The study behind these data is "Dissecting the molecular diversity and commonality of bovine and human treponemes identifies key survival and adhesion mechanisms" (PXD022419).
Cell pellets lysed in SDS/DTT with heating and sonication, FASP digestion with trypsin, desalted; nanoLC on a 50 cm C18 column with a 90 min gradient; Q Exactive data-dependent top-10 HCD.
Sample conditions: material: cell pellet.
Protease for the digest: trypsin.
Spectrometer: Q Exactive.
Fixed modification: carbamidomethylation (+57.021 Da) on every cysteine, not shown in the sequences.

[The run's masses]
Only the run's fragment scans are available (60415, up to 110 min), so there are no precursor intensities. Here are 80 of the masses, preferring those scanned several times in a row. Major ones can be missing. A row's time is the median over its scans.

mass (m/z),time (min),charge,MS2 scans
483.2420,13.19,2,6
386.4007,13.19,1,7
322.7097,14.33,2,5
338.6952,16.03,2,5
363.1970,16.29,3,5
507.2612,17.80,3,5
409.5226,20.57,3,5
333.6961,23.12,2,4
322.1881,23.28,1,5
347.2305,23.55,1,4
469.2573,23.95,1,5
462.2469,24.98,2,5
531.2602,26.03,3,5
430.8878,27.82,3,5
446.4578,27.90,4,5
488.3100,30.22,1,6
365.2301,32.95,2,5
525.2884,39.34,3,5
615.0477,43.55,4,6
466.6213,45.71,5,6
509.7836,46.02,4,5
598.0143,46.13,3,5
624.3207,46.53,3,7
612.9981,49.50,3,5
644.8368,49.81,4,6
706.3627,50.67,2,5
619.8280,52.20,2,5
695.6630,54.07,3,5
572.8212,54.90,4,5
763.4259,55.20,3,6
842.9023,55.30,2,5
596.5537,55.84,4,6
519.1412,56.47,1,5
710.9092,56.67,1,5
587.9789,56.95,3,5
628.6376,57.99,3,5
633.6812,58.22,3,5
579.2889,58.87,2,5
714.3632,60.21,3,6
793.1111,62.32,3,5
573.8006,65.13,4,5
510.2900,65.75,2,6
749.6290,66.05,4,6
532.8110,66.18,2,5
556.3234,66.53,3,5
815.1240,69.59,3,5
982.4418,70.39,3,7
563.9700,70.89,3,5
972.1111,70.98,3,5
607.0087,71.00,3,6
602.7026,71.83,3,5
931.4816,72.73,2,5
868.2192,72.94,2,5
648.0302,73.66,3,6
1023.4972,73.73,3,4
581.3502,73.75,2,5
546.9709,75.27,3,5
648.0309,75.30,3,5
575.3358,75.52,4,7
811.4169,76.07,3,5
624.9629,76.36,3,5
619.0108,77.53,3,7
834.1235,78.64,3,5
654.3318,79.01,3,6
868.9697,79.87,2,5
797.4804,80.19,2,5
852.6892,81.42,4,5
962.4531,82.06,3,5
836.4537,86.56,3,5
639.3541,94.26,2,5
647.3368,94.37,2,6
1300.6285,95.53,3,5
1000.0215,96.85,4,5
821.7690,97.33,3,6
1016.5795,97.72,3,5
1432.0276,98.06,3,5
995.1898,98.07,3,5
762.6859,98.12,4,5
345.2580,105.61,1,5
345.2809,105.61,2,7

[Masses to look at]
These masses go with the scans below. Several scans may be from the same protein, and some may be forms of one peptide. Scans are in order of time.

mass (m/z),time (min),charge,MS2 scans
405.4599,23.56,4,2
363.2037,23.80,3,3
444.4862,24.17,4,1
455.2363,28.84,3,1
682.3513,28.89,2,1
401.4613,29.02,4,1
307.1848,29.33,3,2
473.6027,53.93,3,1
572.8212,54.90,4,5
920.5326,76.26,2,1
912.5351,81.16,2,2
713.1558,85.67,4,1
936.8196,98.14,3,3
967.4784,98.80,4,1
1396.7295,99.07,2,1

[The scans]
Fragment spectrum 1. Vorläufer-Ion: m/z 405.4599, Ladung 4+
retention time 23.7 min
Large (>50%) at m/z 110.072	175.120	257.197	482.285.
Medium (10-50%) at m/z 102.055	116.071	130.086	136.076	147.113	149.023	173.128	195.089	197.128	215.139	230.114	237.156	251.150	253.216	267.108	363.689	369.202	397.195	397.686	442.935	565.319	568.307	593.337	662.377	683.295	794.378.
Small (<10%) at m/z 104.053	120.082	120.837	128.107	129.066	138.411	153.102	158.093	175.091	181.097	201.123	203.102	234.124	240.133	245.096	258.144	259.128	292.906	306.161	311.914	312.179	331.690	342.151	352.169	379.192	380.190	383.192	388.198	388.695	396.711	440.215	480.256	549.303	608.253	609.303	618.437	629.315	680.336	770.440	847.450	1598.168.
Interpreted peaks: 110.072: Imm-H, 175.120: y1, 482.285: y4, 369.202: y3, 662.377: y6-CH4SO, 565.319: y5-CH4SO, 363.689: y6++, 173.128: a2, 102.055: Imm-E, 158.093: y1-NH3, 312.179: y2, 480.256: int TQLH, 104.053: Imm-M, 629.315: y5, 331.690: y6-CH4SO++, 201.123: b2, 847.450: y8-CH4SO, 352.169: y3-NH3
Ranked matches:
1) VTQLHEANPM(ox)LGHR, almost certain
From: Pyruvate, phosphate dikinase (ppdK, A0A0B7GVS2, Treponema phagedenis)

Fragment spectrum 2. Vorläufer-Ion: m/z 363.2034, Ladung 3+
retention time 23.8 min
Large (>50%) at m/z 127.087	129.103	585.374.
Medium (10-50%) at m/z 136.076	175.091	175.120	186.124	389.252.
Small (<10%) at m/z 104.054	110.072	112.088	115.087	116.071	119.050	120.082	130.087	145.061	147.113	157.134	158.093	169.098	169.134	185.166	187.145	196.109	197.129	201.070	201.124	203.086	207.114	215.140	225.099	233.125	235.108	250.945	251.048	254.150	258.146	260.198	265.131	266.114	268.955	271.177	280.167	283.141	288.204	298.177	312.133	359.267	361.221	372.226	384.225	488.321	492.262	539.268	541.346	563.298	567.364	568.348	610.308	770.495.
Interpreted peaks: 585.374: y5, 175.091: a2, 175.120: y1, 186.124: y3-H2O++, 389.252: y3, 104.054: Imm-M, 488.321: y4, 298.177: int PVT, 568.348: y5-NH3, 770.495: y7, 158.093: y1-NH3, 271.177: y2-NH3, 372.226: y3-NH3, 288.204: y2, 280.167: int PVT-H2O, 567.364: y5-H2O, 203.086: b2, 112.088: Imm-R-NH3
Ranked matches:
1) AMDGKPVTIR, almost certain
From: Pyruvate, phosphate dikinase (ppdK, A0A0B7GVS2, Treponema phagedenis)

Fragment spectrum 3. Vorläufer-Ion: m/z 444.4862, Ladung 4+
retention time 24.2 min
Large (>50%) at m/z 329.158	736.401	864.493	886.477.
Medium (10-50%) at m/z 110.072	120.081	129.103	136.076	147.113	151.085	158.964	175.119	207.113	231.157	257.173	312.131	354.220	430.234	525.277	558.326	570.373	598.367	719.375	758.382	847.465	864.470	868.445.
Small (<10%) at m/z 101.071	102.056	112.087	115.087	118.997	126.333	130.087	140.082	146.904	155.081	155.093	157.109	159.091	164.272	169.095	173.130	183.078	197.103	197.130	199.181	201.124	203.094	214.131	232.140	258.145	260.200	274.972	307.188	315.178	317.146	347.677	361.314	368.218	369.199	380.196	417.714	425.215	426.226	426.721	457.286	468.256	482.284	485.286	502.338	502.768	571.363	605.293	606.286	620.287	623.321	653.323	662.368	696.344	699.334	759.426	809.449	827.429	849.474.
Compared with scan 1, the neutral mass is about 156.11 Da heavier. Recurring here: scan 1's y1, y3 and y4.
Interpreted peaks: 110.072: Imm-H, 175.119: y1, 864.470: b7, 570.373: a5, 525.277: b9++, 598.367: b5, 369.199: y3, 485.286: b4, 368.218: b6++, 112.087: Imm-R-NH3, 482.284: y4, 468.256: b8++, 102.056: Imm-E, 157.109: y1-H2O, 101.071: Imm-Q, 457.286: a4
Ranked matches:
1) RVTQLHEANPM(ox)LGHR, highly likely
From: Pyruvate, phosphate dikinase (ppdK, A0A0B7GVS2, Treponema phagedenis)

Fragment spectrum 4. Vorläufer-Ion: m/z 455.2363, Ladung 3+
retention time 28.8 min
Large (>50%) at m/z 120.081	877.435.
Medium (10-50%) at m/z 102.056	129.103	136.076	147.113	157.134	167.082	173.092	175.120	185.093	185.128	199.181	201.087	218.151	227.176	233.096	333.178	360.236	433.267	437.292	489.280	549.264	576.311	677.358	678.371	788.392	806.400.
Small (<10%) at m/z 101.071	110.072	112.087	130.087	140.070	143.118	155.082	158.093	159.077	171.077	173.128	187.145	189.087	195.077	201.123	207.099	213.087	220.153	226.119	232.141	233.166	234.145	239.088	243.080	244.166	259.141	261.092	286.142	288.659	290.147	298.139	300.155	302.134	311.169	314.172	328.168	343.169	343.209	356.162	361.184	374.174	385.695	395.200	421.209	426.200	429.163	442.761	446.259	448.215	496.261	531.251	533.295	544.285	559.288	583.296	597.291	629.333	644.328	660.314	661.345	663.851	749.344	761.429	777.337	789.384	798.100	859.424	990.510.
Interpreted peaks: 877.435: y8, 677.358: y6, 129.103: y1-H2O, 576.311: y5, 806.400: y7, 788.392: b7, 233.096: a2, 102.056: a1, 147.113: y1, 360.236: y3, 489.280: y4, 130.087: y1-NH3, 261.092: b2, 859.424: y8-H2O, 343.209: y3-NH3, 243.080: b2-H2O, 288.659: y5++, 789.384: y7-NH3, 112.087: Imm-R-NH3, 356.162: b3-H2O, 990.510: y9, 314.172: int IAE, 302.134: int AET, 559.288: y5-NH3, 374.174: b3
Ranked matches:
1) EMIIAETSEGRK, almost certain
From: Pyruvate, phosphate dikinase (ppdK, A0A0B7GVS2, Treponema phagedenis)

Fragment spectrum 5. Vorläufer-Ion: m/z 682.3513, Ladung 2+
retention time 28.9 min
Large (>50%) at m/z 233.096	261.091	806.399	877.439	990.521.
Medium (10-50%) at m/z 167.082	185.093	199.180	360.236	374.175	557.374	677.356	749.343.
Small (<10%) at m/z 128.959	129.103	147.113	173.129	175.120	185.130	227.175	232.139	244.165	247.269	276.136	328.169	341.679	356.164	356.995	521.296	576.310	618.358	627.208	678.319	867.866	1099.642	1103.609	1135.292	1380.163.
Same neutral mass as scan 4, in a different charge state and at about the same time. Recurring here: that scan's b3, y1, y3, y5, y6, y7, y8 and y9.
Interpreted peaks: 877.439: y8, 261.091: b2, 990.521: y9, 806.399: y7, 233.096: a2, 374.175: b3, 677.356: y6, 360.236: y3, 199.180: int II-CO, 576.310: y5, 1103.609: y10, 129.103: y1-H2O, 185.130: int IA, 356.164: b3-H2O, 147.113: y1, 227.175: int II
Ranked matches:
1) EMIIAETSEGRK, almost certain
From: Pyruvate, phosphate dikinase (ppdK, A0A0B7GVS2, Treponema phagedenis)

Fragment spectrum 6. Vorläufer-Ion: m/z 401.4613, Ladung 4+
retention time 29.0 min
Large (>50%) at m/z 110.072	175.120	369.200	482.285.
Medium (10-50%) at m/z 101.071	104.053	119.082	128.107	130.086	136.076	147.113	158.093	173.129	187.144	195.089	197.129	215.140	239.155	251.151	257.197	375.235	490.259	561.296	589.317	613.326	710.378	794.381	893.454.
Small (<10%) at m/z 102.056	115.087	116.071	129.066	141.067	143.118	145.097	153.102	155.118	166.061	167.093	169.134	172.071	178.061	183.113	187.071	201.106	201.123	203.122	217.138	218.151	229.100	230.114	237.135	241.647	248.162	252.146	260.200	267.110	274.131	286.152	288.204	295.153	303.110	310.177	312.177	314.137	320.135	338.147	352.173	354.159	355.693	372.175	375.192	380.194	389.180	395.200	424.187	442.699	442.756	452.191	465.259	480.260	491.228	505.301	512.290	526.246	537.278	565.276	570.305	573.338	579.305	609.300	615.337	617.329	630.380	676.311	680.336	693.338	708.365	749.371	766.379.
Against scan 1, the neutral mass is about 15.99 Da lighter. Shared peaks include that scan's b2, y1, y2, y3 and y4. Shifted by that mass, divided by the ion's charge: that scan's y5 to 613.326, y6++ to 355.693.
Interpreted peaks: 482.285: y4, 110.072: Imm-H, 369.200: y3, 175.120: y1, 195.089: int GH, 173.129: a2, 613.326: y5, 710.378: y6, 101.071: Imm-Q, 104.053: Imm-M, 251.151: int LH, 893.454: b8, 158.093: y1-NH3, 295.153: y2-NH3, 452.191: int HEAN, 201.123: b2, 352.173: y3-NH3, 267.110: int HE, 102.056: Imm-E, 201.106: int PM-CO, 480.260: int TQLH, 167.093: int GH-CO, 230.114: int TQ, 465.259: y4-NH3, 609.300: b11-NH3++, 312.177: y2, 338.147: int HEA, 380.194: int LHE, 355.693: y6++, 708.365: b6, 241.647: y4++, 320.135: int HEA-H2O, 183.113: b2-H2O, 229.100: int PM
Ranked matches:
1) VTQLHEANPMLGHR, almost certain
From: Pyruvate, phosphate dikinase (ppdK, A0A0B7GVS2, Treponema phagedenis)

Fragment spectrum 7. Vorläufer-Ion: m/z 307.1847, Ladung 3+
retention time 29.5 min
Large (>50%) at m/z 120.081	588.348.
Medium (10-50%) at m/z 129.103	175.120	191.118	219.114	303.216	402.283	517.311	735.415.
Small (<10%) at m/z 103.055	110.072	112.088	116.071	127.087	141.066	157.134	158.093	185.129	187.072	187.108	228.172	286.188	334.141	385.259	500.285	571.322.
Interpreted peaks: 120.081: Imm-F, 588.348: y5, 191.118: int AF-CO, 402.283: y3, 517.311: y4, 175.120: y1, 303.216: y2, 219.114: int AF, 735.415: y6, 157.134: a2, 286.188: y2-NH3, 385.259: y3-NH3, 571.322: y5-NH3, 334.141: int FAD, 500.285: y4-NH3, 228.172: int VK, 185.129: b2, 158.093: y1-NH3, 112.088: Imm-R-NH3, 187.072: int AD
Ranked matches:
1) IAFADVKR, almost certain
From: Pyruvate, phosphate dikinase (ppdK, A0A0B7GVS2, Treponema phagedenis)

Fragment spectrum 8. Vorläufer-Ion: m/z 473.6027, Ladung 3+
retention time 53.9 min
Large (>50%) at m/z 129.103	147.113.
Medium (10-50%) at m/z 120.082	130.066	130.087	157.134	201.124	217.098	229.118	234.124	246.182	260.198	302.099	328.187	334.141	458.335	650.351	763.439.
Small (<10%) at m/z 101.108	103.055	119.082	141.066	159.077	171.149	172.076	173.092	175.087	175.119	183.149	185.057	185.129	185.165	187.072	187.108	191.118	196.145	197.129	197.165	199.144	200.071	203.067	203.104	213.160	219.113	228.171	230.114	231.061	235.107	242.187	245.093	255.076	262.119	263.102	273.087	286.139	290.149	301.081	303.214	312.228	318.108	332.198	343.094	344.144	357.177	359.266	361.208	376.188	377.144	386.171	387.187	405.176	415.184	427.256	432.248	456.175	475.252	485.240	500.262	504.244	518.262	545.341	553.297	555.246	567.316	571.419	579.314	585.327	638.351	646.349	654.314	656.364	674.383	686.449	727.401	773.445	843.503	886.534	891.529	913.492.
Interpreted peaks: 129.103: y1-H2O, 147.113: y1, 120.082: Imm-F, 246.182: y2, 130.087: y1-NH3, 302.099: int ADD, 157.134: a2, 650.351: y6, 763.439: y7, 334.141: int FAD, 185.129: b2, 415.184: b4, 405.176: int AFAD, 656.364: b6, 432.248: y4, 361.208: y3, 228.171: y2-H2O, 387.187: a4, 891.529: y8, 579.314: y5, 638.351: b6-H2O, 101.108: Imm-K, 332.198: int IAF, 344.144: int DDL, 286.139: int ADV, 290.149: int AFA
Ranked matches:
1) LADDLKIAFADVK, almost certain
From: Pyruvate, phosphate dikinase (ppdK, A0A0B7GVS2, Treponema phagedenis)

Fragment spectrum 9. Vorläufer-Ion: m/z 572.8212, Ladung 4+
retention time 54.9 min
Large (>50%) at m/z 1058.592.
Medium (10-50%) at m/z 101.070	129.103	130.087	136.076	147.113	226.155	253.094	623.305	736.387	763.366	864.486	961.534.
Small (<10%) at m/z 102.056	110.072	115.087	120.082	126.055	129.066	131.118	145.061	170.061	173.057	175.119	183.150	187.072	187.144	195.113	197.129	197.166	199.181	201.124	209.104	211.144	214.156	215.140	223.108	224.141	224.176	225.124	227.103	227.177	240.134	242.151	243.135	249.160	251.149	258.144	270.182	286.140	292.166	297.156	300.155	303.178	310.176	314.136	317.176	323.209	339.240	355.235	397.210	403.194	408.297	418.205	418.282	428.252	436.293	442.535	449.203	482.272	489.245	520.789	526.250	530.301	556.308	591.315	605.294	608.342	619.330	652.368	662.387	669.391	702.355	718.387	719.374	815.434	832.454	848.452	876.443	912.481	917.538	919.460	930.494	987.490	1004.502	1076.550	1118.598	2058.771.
Interpreted peaks: 1058.592: y9, 961.534: y8, 129.103: y1-H2O, 623.305: y5, 136.076: Imm-Y, 864.486: y7, 736.387: y6, 147.113: y1, 763.366: b7, 101.070: Imm-Q, 130.087: y1-NH3, 226.155: int PK, 199.181: int LI-CO, 397.210: y3, 286.140: b3, 242.151: int LQ, 323.209: int PPK, 876.443: b8, 215.140: int EL-CO, 145.061: a2, 339.240: int PKL, 292.166: y2-H2O, 719.374: y6-NH3, 173.057: b2, 310.176: y2, 449.203: b4, 187.072: int GE, 227.103: int PE, 314.136: int PES, 436.293: int IPPK, 214.156: int LQ-CO, 211.144: int IP, 428.252: int KGEL, 300.155: int GEL, 1004.502: b9, 102.056: Imm-E, 987.490: b9-NH3, 225.124: int EL-H2O, 183.150: int IP-CO, 355.235: int LQL, 243.135: int EL, 718.387: y6-H2O, 195.113: int PP, 227.177: int LI, 652.368: int PKLPES, 605.294: y5-H2O, 662.387: int PPKLPE, 258.144: a3, 526.250: y4, 520.789: y9-H2O++, 848.452: a8
Ranked matches:
1) GDIYKGELQLIPPKLPESYK, almost certain
From: Pyruvate, phosphate dikinase (ppdK, A0A0B7GVS2, Treponema phagedenis)

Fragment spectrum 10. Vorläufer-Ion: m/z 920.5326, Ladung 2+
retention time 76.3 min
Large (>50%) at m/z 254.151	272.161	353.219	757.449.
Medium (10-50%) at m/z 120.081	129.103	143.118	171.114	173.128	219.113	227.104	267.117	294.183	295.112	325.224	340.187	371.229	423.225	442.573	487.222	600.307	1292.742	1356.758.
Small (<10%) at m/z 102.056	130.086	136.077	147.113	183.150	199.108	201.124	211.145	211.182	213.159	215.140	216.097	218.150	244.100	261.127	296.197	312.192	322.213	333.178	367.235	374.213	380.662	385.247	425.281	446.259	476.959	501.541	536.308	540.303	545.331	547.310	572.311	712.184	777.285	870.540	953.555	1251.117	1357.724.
Interpreted peaks: 757.449: y7, 254.151: b3-H2O, 353.219: b4-H2O, 272.161: b3, 487.222: int PEIM(ox), 1356.758: y12, 143.118: a2, 171.114: b2, 227.104: int PE, 340.187: int LPE, 129.103: y1-H2O, 600.307: int PEIM(ox)I, 371.229: b4, 1292.742: y12-CH4SO, 294.183: int PLT-H2O, 333.178: y3, 540.303: int PLTID, 201.124: y2-NH3, 147.113: y1, 312.192: int PLT, 547.310: y5, 130.086: y1-NH3, 199.108: int PE-CO, 211.145: int LP, 218.150: y2, 870.540: y8, 261.127: int IM(ox), 215.140: int IT, 183.150: int LP-CO, 374.213: int IM(ox)I, 446.259: y4, 213.159: int VL, 102.056: Imm-E
Ranked matches:
1) GITVLPEIM(ox)IPLTIDAK, almost certain
From: Pyruvate, phosphate dikinase (ppdK, A0A0B7GVS2, Treponema phagedenis)

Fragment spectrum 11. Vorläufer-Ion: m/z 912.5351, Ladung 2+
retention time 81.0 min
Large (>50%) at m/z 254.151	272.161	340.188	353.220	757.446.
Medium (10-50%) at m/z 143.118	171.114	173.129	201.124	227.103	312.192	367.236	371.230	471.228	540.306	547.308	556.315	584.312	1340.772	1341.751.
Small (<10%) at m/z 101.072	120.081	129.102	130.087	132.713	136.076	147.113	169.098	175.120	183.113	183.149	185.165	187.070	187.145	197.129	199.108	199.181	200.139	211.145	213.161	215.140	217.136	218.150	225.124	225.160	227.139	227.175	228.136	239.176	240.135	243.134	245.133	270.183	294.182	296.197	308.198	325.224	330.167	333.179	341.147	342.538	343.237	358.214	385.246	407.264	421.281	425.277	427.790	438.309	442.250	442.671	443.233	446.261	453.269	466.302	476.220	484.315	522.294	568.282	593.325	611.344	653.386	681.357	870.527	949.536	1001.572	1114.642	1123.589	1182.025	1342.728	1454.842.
Relative to scan 10, the neutral mass is about 15.99 Da lighter. The peaks in common include that scan's b4, y1, y2, y3, y4, y5, y7 and y8.
Interpreted peaks: 757.446: y7, 254.151: b3-H2O, 353.220: b4-H2O, 340.188: int LPE, 272.161: b3, 227.103: int PE, 471.228: int PEIM, 371.230: b4, 143.118: a2, 540.306: int PLTID, 171.114: b2, 584.312: int PEIMI, 201.124: y2-NH3, 547.308: y5, 312.192: int PLT, 870.527: y8, 129.102: y1-H2O, 199.108: int PE-CO, 211.145: int LP, 218.150: y2, 294.182: int PLT-H2O, 147.113: y1, 215.140: int IT, 197.129: int IT-H2O, 343.237: a4, 183.149: int LP-CO, 333.179: y3, 1001.572: y9, 245.133: int IM, 611.344: int PLTIDA, 185.165: int VL-CO, 425.277: int IPLT, 484.315: b5, 213.161: int VL, 1114.642: y10, 446.261: y4, 130.087: y1-NH3, 217.136: int IM-CO, 187.145: int IT-CO, 453.269: int LPEI, 200.139: y2-H2O, 243.134: int EI, 330.167: int TID, 466.302: b5-H2O, 225.124: int EI-H2O, 358.214: int IMI, 187.070: int DA
Ranked matches:
1) GITVLPEIMIPLTIDAK, almost certain
From: Pyruvate, phosphate dikinase (ppdK, A0A0B7GVS2, Treponema phagedenis)

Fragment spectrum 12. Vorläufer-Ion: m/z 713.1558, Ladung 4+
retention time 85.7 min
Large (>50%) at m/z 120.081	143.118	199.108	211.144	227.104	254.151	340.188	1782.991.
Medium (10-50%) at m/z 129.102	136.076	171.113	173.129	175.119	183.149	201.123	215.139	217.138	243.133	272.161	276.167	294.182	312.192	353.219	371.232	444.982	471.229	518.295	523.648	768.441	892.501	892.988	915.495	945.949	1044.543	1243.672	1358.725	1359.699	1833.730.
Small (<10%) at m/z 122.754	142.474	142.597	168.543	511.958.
Compared with scan 11, this peptide measures about 1025.54 Da heavier. The peaks in common include scan 11's b2, b3 and b4. Shifted by that mass: that scan's y2 to 1243.672 (y10 here), y3 to 1358.725 (y11 here), y7 to 1782.991 (y15 here).
Interpreted peaks: 227.104: int PE, 340.188: int LPE, 143.118: a2, 254.151: b3-H2O, 120.081: Imm-F, 199.108: int PE-CO, 1782.991: y15, 211.144: int LP, 471.229: int PEIM, 183.149: int LP-CO, 201.123: int TV, 272.161: b3, 171.113: b2, 353.219: b4-H2O, 1044.543: y8, 276.167: y2, 312.192: int PLT, 173.129: int TV-CO, 915.495: y7, 294.182: int PLT-H2O, 1243.672: y10, 1358.725: y11, 768.441: y6, 892.501: b24+++, 518.295: y4, 215.139: int IT, 243.133: int EI, 175.119: y1, 371.232: b4
Ranked matches:
1) GITVLPEIMIPLTIDAKEFHILETR, almost certain
From: Pyruvate, phosphate dikinase (ppdK, A0A0B7GVS2, Treponema phagedenis)

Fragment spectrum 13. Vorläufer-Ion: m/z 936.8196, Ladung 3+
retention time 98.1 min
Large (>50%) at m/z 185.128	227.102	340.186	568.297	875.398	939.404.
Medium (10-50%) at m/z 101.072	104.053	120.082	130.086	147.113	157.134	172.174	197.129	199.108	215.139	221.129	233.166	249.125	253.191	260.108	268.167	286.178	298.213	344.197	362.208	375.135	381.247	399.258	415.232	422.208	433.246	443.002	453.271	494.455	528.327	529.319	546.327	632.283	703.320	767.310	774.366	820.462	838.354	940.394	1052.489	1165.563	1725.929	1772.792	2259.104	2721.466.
Interpreted peaks: 568.297: int PEILD, 185.128: b2, 939.404: y8, 340.186: int PEI, 875.398: y8-CH4SO, 268.167: int AIT-H2O, 767.310: y6, 838.354: y7, 632.283: y5-CH4SO, 381.247: b4-H2O, 433.246: int AITF, 1052.489: y9, 120.082: Imm-F, 104.053: Imm-M, 703.320: y6-CH4SO, 101.072: Imm-Q, 774.366: y14-NH3++, 286.178: int AIT, 453.271: int PEIL, 422.208: y3, 1165.563: y10, 344.197: int ITF-H2O, 375.135: int DMQ, 298.213: b3, 546.327: b5, 130.086: y1-NH3, 157.134: a2, 528.327: b5-H2O, 362.208: int ITF, 399.258: b4, 147.113: y1
Ranked matches:
1) LAITFPEILDMQVTAIITAACNM(ox)QK, highly likely
From: Pyruvate, phosphate dikinase (ppdK, A0A0B7GVS2, Treponema phagedenis)

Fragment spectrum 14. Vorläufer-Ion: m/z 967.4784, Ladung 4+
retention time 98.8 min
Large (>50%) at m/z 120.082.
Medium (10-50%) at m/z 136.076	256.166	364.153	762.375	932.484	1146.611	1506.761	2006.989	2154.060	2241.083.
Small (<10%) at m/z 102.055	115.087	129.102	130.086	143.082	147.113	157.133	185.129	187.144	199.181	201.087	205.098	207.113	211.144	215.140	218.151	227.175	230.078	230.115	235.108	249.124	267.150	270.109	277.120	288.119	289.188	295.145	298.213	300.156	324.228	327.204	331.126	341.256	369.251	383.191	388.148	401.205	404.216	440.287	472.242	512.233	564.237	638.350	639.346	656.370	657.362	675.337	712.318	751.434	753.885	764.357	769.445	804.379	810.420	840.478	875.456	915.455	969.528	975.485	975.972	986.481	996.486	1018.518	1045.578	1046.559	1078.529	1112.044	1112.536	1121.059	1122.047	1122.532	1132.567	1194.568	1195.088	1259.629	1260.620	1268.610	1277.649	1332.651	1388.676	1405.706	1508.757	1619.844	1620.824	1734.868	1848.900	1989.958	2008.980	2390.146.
Interpreted peaks: 120.082: Imm-F, 2006.989: y19, 256.166: b3, 2241.083: y21, 136.076: Imm-Y, 932.484: y9, 2154.060: y20, 1146.611: y11, 1506.761: y14, 364.153: int AEY, 762.375: y7, 207.113: int YA-CO, 201.087: int AE, 1277.649: y12, 289.188: y3, 235.108: int YA, 205.098: int FG, 369.251: b4, 1194.568: y22++, 185.129: int AI, 1045.578: y10, 147.113: y1, 102.055: Imm-E, 1121.059: y21++, 656.370: b7, 810.420: y15++, 404.216: y4, 1405.706: y13, 638.350: b7-H2O, 218.151: y2, 267.150: int FF-CO, 1112.536: y21-NH3++, 440.287: b5, 331.126: int TND, 751.434: b8-H2O, 1619.844: y15, 1989.958: y19-NH3, 1848.900: y17, 388.148: int GTND, 915.455: y9-NH3, 401.205: int LADT, 143.082: b2, 130.086: y1-NH3, 270.109: int ADT-H2O, 115.087: a2, 129.102: y1-H2O, 753.885: y14++, 769.445: b8, 341.256: a4, 969.528: b10, 249.124: int EF-CO, 840.478: b9, 288.119: int ADT, 975.485: y18++, 230.115: int TQ, 1332.651: b13, 157.133: int AI-CO, 1734.868: y16, 1260.620: y12-NH3, 187.144: int TI-CO, 298.213: int AIL, 277.120: int EF, 215.140: int TI, 295.145: int FF, 227.175: int IL, 1112.044: y21-H2O++, 1388.676: y13-NH3, 1259.629: y12-H2O, 230.078: int ND, 875.456: y8, 300.156: int LAD, 675.337: y6, 199.181: int IL-CO
Ranked matches:
1) AAILADTIAEYAEFFSFGTNDLTQMTLGISRDDAAK, almost certain
From: Pyruvate, phosphate dikinase (ppdK, A0A0B7GVS2, Treponema phagedenis)

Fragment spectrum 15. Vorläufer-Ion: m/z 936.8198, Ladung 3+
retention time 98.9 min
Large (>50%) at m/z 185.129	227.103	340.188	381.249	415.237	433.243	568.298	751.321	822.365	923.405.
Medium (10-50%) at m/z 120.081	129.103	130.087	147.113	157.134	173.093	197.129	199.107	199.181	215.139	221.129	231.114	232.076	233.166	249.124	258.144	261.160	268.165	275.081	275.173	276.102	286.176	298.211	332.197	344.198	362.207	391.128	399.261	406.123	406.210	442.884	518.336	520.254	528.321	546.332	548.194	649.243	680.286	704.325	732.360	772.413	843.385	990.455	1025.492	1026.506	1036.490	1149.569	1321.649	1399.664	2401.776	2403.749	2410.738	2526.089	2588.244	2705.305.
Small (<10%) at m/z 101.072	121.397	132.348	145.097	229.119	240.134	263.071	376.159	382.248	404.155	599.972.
Same precursor as scan 13. A modification may sit on another residue here, which would move the fragments between the two sites. Recurring here: scan 13's b2, b3, b4, b5 and y1.
Interpreted peaks: 923.405: y8, 185.129: b2, 751.321: y6, 227.103: int PE, 822.365: y7, 568.298: int PEILD, 433.243: int AITF, 340.188: int PEI, 381.249: b4-H2O, 680.286: y5, 344.198: int ITF-H2O, 362.207: int ITF, 268.165: int AIT-H2O, 286.176: int AIT, 157.134: a2, 120.081: Imm-F, 1036.490: y9, 215.139: int IT, 1321.649: y12, 197.129: int IT-H2O, 399.261: b4, 249.124: int TF, 546.332: b5, 520.254: y4, 391.128: int DM(ox)Q, 275.173: y2, 130.087: y1-NH3, 1149.569: y10, 258.144: y2-NH3, 406.123: int CNM, 275.081: int CN, 528.321: b5-H2O, 518.336: a5, 406.210: y3, 298.211: b3, 129.103: y1-H2O, 232.076: int AC, 147.113: y1, 772.413: b7, 276.102: int M(ox)Q, 231.114: int TF-H2O, 221.129: int TF-CO, 173.093: int TA, 199.107: int PE-CO, 145.097: int TA-CO, 101.072: Imm-Q, 263.071: int DM(ox), 376.159: y6++, 229.119: int LD
Ranked matches:
1) LAITFPEILDM(ox)QVTAIITAACNMQK, almost certain
From: Pyruvate, phosphate dikinase (ppdK, A0A0B7GVS2, Treponema phagedenis)

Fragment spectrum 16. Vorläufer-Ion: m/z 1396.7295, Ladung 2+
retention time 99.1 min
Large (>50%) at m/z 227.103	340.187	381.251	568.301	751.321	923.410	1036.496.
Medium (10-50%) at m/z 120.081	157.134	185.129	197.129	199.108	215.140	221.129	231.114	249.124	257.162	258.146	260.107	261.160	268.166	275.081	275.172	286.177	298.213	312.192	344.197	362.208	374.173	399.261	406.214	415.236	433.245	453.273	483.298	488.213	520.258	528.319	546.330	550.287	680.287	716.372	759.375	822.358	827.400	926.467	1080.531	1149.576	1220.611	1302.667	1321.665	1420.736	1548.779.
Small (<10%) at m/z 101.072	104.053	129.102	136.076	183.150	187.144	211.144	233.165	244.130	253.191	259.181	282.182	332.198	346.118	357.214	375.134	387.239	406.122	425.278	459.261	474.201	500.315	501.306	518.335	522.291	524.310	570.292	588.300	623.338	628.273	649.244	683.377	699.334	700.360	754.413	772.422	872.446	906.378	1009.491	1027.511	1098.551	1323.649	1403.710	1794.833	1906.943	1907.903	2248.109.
Compared with scan 13, the neutral mass is about 15.99 Da lighter. The peaks in common include scan 13's b2, b3, b4 and b5. Moved by the same mass: scan 13's y3 to 406.214, y6 to 751.321, y7 to 822.358, y8 to 923.410, y9 to 1036.496.
Interpreted peaks: 340.187: int PEI, 923.410: y8, 568.301: int PEILD, 1036.496: y9, 751.321: y6, 381.251: b4-H2O, 185.129: b2, 680.287: y5, 268.166: int AIT-H2O, 344.197: int ITF-H2O, 1321.665: y12, 822.358: y7, 362.208: int ITF, 433.245: int AITF, 286.177: int AIT, 453.273: int PEIL, 1220.611: y11, 399.261: b4, 157.134: a2, 120.081: Imm-F, 520.258: y4, 1420.736: y13, 298.213: b3, 1149.576: y10, 258.146: y2-NH3, 528.319: b5-H2O, 406.214: y3, 546.330: b5, 257.162: y2-H2O, 1548.779: y14, 374.173: int FPE, 275.172: y2, 375.134: int DMQ, 474.201: int DMQV, 754.413: b7-H2O, 244.130: int TAA, 346.118: int ACN, 518.335: a5, 406.122: int CNM, 1794.833: y16, 906.378: y8-NH3, 104.053: Imm-M, 1403.710: y13-NH3, 129.102: y1-H2O, 357.214: int ITAA, 101.072: Imm-Q, 459.261: int ITFP, 772.422: b7
Ranked matches:
1) LAITFPEILDMQVTAIITAACNMQK, almost certain
From: Pyruvate, phosphate dikinase (ppdK, A0A0B7GVS2, Treponema phagedenis)

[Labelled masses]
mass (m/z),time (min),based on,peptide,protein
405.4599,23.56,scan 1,VTQLHEANPM(ox)LGHR,ppdK
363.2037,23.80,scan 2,AMDGKPVTIR,ppdK
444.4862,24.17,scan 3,RVTQLHEANPM(ox)LGHR,ppdK
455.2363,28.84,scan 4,EMIIAETSEGRK,ppdK
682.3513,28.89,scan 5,EMIIAETSEGRK,ppdK
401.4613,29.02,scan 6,VTQLHEANPMLGHR,ppdK
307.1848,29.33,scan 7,IAFADVKR,ppdK
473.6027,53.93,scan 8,LADDLKIAFADVK,ppdK
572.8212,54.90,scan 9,GDIYKGELQLIPPKLPESYK,ppdK
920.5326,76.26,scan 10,GITVLPEIM(ox)IPLTIDAK,ppdK
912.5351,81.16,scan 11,GITVLPEIMIPLTIDAK,ppdK
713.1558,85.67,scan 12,GITVLPEIMIPLTIDAKEFHILETR,ppdK
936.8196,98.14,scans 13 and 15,LAITFPEILDM(ox)QVTAIITAACNMQK,ppdK
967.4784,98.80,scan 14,AAILADTIAEYAEFFSFGTNDLTQMTLGISRDDAAK,ppdK
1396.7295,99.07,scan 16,LAITFPEILDMQVTAIITAACNMQK,ppdK

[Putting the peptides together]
- Scans 1, 2, 3, 4, 5, 6, 7, 8, 9, 10, 11, 12, 13, 14, 15 and 16: 11 peptides of Pyruvate, phosphate dikinase (ppdK, A0A0B7GVS2, Treponema phagedenis). These scans cover residues 520-539, 595-606, 626-635, 655-683, 687-711, 713-737 and 766-801 of its 896 residues.